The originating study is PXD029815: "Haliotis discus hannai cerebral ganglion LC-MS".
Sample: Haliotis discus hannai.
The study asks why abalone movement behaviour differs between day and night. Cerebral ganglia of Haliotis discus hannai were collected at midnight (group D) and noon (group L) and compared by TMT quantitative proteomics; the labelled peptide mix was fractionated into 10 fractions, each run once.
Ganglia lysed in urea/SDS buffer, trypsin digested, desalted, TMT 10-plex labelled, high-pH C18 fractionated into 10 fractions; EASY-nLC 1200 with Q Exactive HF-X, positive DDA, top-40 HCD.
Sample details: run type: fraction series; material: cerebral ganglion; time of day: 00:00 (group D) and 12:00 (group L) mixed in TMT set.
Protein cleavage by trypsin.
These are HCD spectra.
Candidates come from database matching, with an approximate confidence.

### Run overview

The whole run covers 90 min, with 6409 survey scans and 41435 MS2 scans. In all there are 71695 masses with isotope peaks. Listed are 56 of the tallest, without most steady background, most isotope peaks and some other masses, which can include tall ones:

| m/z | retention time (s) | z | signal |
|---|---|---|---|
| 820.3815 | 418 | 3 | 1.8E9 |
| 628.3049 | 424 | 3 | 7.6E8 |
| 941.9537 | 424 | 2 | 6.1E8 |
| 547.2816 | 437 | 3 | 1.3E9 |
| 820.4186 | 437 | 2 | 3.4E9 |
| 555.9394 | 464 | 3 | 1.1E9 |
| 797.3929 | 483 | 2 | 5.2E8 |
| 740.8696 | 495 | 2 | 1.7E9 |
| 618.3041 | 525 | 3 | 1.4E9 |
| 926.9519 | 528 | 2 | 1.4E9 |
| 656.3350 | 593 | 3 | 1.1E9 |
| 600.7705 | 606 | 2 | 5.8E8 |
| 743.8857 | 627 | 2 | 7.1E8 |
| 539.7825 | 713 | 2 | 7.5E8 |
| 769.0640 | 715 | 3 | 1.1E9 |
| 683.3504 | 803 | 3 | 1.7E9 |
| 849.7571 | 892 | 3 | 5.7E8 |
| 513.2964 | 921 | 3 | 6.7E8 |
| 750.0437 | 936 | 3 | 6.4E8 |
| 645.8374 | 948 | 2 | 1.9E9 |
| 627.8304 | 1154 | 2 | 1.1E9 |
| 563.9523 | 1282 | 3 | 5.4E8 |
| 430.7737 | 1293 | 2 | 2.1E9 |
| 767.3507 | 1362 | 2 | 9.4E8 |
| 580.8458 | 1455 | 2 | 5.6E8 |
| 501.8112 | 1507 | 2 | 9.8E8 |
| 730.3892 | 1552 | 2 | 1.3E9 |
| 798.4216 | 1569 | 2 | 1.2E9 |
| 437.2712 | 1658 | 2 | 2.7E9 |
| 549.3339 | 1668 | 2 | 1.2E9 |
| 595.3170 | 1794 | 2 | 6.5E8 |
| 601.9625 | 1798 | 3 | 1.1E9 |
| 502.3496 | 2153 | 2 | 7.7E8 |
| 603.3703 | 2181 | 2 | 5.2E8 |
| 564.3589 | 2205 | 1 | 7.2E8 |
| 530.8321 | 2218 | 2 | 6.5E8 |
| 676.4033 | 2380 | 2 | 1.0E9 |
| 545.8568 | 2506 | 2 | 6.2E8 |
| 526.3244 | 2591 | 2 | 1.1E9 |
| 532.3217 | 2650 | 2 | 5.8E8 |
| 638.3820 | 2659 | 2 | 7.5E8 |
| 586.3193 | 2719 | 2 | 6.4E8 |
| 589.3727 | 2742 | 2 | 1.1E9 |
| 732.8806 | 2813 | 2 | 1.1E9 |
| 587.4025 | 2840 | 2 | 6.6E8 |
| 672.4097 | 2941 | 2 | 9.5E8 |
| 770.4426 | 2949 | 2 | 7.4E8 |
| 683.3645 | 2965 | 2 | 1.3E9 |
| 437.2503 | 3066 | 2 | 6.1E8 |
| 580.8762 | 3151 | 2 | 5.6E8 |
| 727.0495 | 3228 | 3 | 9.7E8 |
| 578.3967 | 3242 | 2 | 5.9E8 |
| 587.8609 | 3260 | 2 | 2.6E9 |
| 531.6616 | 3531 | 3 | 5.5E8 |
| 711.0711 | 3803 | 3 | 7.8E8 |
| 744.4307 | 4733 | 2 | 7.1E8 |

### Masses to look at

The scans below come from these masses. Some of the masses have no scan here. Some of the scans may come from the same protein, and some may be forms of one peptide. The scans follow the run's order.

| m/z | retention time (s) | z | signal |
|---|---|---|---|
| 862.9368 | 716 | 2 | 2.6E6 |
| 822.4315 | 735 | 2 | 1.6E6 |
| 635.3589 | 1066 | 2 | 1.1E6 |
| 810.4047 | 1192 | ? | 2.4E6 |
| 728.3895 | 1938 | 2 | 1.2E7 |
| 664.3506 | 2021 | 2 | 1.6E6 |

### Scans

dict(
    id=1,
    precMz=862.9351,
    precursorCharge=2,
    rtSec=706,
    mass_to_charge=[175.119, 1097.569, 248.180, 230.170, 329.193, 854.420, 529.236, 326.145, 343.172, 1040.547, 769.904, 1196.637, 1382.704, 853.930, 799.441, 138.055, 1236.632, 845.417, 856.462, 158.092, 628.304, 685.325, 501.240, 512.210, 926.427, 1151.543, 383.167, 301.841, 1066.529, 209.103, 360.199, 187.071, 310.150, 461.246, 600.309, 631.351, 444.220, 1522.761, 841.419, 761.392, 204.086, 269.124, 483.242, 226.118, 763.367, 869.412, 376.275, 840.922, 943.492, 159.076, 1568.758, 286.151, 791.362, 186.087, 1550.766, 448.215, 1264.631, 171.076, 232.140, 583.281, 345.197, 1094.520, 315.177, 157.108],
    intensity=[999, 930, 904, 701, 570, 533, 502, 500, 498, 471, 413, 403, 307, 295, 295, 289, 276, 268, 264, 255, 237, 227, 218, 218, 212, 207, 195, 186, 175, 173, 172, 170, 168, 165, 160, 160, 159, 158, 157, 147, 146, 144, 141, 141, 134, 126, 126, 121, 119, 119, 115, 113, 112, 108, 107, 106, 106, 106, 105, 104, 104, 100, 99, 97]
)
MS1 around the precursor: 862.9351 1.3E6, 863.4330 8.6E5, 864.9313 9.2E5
Peak annotations: y1-H2O 157.108; y1-NH3 158.092; a2 159.076; y1 175.119; int GQ 186.087; b2 187.071; int GPA 226.118; y2-NH3 286.151; a3 315.177; b3-NH3 326.145; b3 343.172; y3 360.199; b4-NH3 383.167; y4-NH3 444.220; y4 461.246; a5 501.240; b5-NH3 512.210; b5 529.236; a6 600.309; b6 628.304; y6 631.351; b7 685.325; y16-NH3(2+) 761.392; y16(2+) 769.904; y8 799.441; a9 841.419; parent-H2O(2+) 853.930; parent-NH3(2+) 854.420; y9 856.462; b9 869.412; b10 926.427; y10 943.492; y11 1040.547; a12 1066.529; b12 1094.520; y12 1097.569; b13 1151.543; y13 1196.637; a14 1236.632; b14 1264.631; y15 1382.704; a17 1522.761; b17 1550.766
Candidates:
1. GERGEVGPSGPAGLTGQR (prob. 0.99)
Source protein: Type I collagen (A0A3G1ZIU1, Haliotis discus)

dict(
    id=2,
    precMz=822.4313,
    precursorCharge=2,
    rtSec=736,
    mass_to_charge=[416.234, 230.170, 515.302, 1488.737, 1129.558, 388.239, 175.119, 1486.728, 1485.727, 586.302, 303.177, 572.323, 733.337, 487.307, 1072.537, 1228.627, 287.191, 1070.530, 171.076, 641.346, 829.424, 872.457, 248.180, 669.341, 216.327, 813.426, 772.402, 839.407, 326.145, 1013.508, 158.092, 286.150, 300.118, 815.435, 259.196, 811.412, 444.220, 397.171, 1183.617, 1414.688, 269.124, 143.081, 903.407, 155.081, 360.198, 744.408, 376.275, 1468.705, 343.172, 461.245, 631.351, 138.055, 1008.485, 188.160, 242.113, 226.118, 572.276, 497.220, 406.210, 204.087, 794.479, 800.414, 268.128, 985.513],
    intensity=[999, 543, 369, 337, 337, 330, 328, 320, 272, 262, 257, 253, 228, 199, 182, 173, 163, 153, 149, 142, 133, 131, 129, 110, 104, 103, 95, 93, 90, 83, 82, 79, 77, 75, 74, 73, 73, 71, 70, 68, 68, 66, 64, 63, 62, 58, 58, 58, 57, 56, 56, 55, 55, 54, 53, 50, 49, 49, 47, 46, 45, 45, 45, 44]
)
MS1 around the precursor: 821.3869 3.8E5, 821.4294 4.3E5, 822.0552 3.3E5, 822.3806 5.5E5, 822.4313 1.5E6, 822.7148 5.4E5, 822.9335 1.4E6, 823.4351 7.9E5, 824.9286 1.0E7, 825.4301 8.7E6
Relative to scan 1, the neutral mass is about 81.01 Da lighter. The peaks in common include scan 1's y1, y3, y4 and y6. Moved by the same mass: scan 1's b12 to 1013.508 (b9 here), b13 to 1070.530 (b10 here), b14 to 1183.617 (b11 here).
Peak annotations: int GP(ox)-CO 143.081; y1-NH3 158.092; int GP(ox) 171.076; y1 175.119; intact tag 230.170; int GP(ox)A 242.113; a1 259.196; y2-NH3 286.150; b1 287.191; y2 303.177; y3-NH3 343.172; y3 360.198; a2 388.239; b2 416.234; y4-NH3 444.220; y4 461.245; a3 487.307; b3 515.302; b4 572.323; y6 631.351; a6 744.408; b6 772.402; b7-H2O 811.412; parent-H2O(2+) 813.426; y8 815.435; b7 829.424; y9 872.457; a9 985.513; b9 1013.508; b10 1070.530; y11 1072.537; y12 1129.558; b11 1183.617; y13 1228.627
Candidates:
1. (tmt)-GEVGP(ox)SGP(ox)AGLTGQR (prob. 0.75)
Source protein: Type I collagen (A0A3G1ZIU1, Haliotis discus), if the peptide is right

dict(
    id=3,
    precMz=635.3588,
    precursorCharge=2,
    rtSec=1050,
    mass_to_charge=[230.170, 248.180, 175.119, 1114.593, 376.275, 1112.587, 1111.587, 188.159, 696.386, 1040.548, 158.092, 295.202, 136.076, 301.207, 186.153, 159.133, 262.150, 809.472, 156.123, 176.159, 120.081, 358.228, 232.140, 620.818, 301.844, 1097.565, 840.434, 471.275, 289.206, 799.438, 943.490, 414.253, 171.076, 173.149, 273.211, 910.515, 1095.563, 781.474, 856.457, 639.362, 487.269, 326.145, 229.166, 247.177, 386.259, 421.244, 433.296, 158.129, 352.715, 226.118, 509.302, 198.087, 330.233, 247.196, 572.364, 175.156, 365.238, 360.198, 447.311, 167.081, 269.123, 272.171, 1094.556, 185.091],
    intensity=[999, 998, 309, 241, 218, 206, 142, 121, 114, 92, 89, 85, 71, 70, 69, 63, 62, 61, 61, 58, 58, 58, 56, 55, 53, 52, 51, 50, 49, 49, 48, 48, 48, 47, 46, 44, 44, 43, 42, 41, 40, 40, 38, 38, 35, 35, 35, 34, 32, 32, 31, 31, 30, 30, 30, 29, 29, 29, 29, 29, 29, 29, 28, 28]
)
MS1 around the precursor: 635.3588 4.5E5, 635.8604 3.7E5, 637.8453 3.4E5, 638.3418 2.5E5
Against scan 1, the neutral mass is about 455.15 Da lighter. The peaks in common include that scan's y1, y3, y8, y9 and y10. Moved by the same mass: that scan's b9 to 414.253 (b2 here), b10 to 471.275 (b3 here), b12 to 639.362 (b5 here), b13 to 696.386 (b6 here), b14 to 809.472 (b7 here).
Peak annotations: y1-NH3 158.092; y1 175.119; intact tag 230.170; y3 360.198; a2 386.259; b2 414.253; b3 471.275; b5 639.362; b6 696.386; a7 781.474; y8 799.438; b7 809.472; y9 856.457; b8 910.515; y10 943.490
Candidates:
1. (tmt)-PSGPAGLTGQR (prob. 0.99)
Source protein: Type I collagen (A0A3G1ZIU1, Haliotis discus)

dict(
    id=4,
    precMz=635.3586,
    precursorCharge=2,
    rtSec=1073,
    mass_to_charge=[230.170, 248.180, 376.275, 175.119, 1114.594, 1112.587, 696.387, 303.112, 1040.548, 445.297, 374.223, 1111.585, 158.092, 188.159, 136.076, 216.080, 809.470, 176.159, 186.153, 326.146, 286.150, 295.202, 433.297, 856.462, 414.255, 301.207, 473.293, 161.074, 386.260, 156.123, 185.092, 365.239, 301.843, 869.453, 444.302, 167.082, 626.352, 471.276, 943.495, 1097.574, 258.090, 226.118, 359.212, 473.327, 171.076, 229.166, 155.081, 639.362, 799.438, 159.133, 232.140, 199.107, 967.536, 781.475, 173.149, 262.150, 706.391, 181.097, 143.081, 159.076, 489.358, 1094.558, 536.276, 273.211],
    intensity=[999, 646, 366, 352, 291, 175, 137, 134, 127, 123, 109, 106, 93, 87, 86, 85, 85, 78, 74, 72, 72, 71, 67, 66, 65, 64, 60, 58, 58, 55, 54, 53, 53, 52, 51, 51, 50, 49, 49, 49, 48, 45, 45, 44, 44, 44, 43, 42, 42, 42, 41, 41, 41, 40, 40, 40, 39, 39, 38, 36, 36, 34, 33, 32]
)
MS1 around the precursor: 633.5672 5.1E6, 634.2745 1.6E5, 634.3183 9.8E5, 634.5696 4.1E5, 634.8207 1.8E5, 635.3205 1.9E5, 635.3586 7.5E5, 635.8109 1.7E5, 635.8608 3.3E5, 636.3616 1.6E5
Same precursor as scan 3 and at about the same time. The peaks in common include that scan's b3, b5, b6, b7, y1, y8, y9 and y10.
Peak annotations: y1-NH3 158.092; y1 175.119; intact tag 230.170; y2-NH3 286.150; a2 386.260; b2 414.255; b3 471.276; parent-H2O(2+) 626.352; b5 639.362; b6 696.387; a7 781.475; y8 799.438; b7 809.470; y9 856.462; y10 943.495; b9 967.536
Candidates:
1. (tmt)-PSGPAGLTGQR (prob. 0.99)
Source protein: Type I collagen (A0A3G1ZIU1, Haliotis discus)

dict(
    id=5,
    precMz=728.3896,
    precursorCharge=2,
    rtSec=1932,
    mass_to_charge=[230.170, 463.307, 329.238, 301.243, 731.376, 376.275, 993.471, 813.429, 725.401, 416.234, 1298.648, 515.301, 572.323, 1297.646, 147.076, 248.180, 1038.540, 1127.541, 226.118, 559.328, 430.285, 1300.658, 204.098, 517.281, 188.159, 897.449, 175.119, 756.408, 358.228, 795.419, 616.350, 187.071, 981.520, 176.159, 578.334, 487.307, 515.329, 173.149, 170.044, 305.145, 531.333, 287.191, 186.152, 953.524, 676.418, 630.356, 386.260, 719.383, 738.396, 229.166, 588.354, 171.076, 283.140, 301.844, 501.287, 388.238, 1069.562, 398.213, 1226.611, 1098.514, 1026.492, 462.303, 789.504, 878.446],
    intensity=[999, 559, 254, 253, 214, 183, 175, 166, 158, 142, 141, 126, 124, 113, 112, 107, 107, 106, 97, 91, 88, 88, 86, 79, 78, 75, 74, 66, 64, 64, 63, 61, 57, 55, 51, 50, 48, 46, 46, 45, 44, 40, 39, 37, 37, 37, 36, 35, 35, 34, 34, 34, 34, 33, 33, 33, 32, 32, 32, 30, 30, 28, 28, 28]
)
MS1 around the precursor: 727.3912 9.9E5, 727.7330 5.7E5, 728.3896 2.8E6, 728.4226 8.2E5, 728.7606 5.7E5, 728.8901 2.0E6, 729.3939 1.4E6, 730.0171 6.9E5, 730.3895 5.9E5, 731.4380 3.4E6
Peak annotations: y1 147.076; y2-NH3 187.071; y2 204.098; int GPA 226.118; intact tag 230.170; int GPAG 283.140; b1 287.191; y3 305.145; a2 388.238; b2 416.234; a3 487.307; b3 515.301; b4 572.323; parent-H2O(2+) 719.383; b6-H2O 738.396; b6 756.408; b7-H2O 795.419; b7 813.429; a9 953.524; b9 981.520; b10 1038.540
Candidates:
1. (tmt)-GEVGPSGPAGLTGQ (prob. 0.90)
Source protein: Type I collagen (A0A3G1ZIU1, Haliotis discus)

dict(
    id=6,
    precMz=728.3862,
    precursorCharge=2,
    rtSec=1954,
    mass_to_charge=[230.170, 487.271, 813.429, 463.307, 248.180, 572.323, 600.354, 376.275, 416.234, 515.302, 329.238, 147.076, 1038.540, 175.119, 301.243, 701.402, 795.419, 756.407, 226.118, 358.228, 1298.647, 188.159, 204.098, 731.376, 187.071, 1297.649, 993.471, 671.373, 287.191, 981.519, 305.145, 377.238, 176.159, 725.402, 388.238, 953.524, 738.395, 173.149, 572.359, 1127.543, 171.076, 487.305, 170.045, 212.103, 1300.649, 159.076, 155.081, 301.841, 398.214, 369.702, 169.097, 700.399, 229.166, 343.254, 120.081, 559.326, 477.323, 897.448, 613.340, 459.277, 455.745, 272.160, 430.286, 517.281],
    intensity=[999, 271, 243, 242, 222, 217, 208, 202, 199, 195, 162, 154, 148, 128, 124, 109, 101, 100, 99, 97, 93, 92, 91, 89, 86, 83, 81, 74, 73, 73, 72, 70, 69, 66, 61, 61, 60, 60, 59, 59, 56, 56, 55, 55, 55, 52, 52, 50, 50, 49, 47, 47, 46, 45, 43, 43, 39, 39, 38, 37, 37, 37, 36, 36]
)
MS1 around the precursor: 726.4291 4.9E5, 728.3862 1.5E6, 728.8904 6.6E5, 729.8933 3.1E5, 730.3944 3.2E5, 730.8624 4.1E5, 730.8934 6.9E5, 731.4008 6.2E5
The same precursor as scan 5 and at about the same time. The peaks in common include that scan's b4, b6, b7, b9, b10, y1, y2 and y3.
Peak annotations: y1 147.076; y2-NH3 187.071; y2 204.098; int GPA 226.118; intact tag 230.170; int GLT 272.160; b1 287.191; y3 305.145; a2 388.238; b2 416.234; a3 487.305; b3 515.302; b4 572.323; b6-H2O 738.395; b6 756.407; b7-H2O 795.419; b7 813.429; a9 953.524; b9 981.519; b10 1038.540
Candidates:
1. (tmt)-GEVGPSGPAGLTGQ (prob. 0.99)
Source protein: Type I collagen (A0A3G1ZIU1, Haliotis discus)

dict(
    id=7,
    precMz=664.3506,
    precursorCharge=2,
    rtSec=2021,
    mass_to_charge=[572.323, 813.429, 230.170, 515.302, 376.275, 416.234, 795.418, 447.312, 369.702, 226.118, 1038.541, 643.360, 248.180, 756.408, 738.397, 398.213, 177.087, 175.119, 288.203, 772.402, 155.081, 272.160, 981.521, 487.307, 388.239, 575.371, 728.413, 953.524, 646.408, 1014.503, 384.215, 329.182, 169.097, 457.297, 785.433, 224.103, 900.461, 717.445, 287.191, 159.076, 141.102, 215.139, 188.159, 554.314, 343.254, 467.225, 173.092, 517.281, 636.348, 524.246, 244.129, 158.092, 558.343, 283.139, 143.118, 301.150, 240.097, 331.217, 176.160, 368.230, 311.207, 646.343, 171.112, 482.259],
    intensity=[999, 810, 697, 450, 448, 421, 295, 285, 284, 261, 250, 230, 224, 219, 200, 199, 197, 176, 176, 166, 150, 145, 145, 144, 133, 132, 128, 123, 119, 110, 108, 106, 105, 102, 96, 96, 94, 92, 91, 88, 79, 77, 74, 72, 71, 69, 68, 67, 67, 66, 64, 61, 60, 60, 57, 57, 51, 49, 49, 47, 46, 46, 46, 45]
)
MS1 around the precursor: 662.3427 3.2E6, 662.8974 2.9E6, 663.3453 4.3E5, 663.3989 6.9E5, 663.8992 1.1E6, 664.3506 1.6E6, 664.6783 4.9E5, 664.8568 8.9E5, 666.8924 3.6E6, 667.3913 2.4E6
Compared with scan 6, this peptide measures about 128.07 Da lighter. Shared peaks include that scan's b1, b2, b3, b4, b6, b7, b9 and b10.
Peak annotations: int PA-CO 141.102; int GL-CO 143.118; int GP 155.081; y2-H2O 159.076; int PA 169.097; int GL 171.112; y2 177.087; int LT 215.139; int GPA 226.118; intact tag 230.170; y3-H2O 272.160; int GPAG 283.139; b1 287.191; y4-H2O 329.182; a2 388.239; b2 416.234; int PSGPAG 467.225; a3 487.307; b3 515.302; b4-H2O 554.314; b4 572.323; a6 728.413; b6-H2O 738.397; b6 756.408; a7 785.433; b7-H2O 795.418; b7 813.429; a9 953.524; b9 981.521; b10 1038.541
Candidates:
1. (tmt)-GEVGPSGPAGLTG (prob. 0.90)
Source protein: Type I collagen (A0A3G1ZIU1, Haliotis discus)

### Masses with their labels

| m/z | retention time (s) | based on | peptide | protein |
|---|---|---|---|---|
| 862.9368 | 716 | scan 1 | GERGEVGPSGPAGLTGQR | Type I collagen (A0A3G1ZIU1) |
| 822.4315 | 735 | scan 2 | (tmt)-GEVGP(ox)SGP(ox)AGLTGQR (uncertain) | Type I collagen (A0A3G1ZIU1), if the peptide is right |
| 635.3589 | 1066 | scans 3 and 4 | (tmt)-PSGPAGLTGQR | Type I collagen (A0A3G1ZIU1) |
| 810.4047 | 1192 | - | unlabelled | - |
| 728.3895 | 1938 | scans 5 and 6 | (tmt)-GEVGPSGPAGLTGQ | Type I collagen (A0A3G1ZIU1) |
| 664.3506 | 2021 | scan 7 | (tmt)-GEVGPSGPAGLTG | Type I collagen (A0A3G1ZIU1) |

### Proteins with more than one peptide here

- Scans 1, 3, 4, 5, 6 and 7: 4 peptides of Type I collagen (A0A3G1ZIU1, Haliotis discus). These scans cover residues 1003-1020 of its 1378 residues. Scan 2 may belong here too.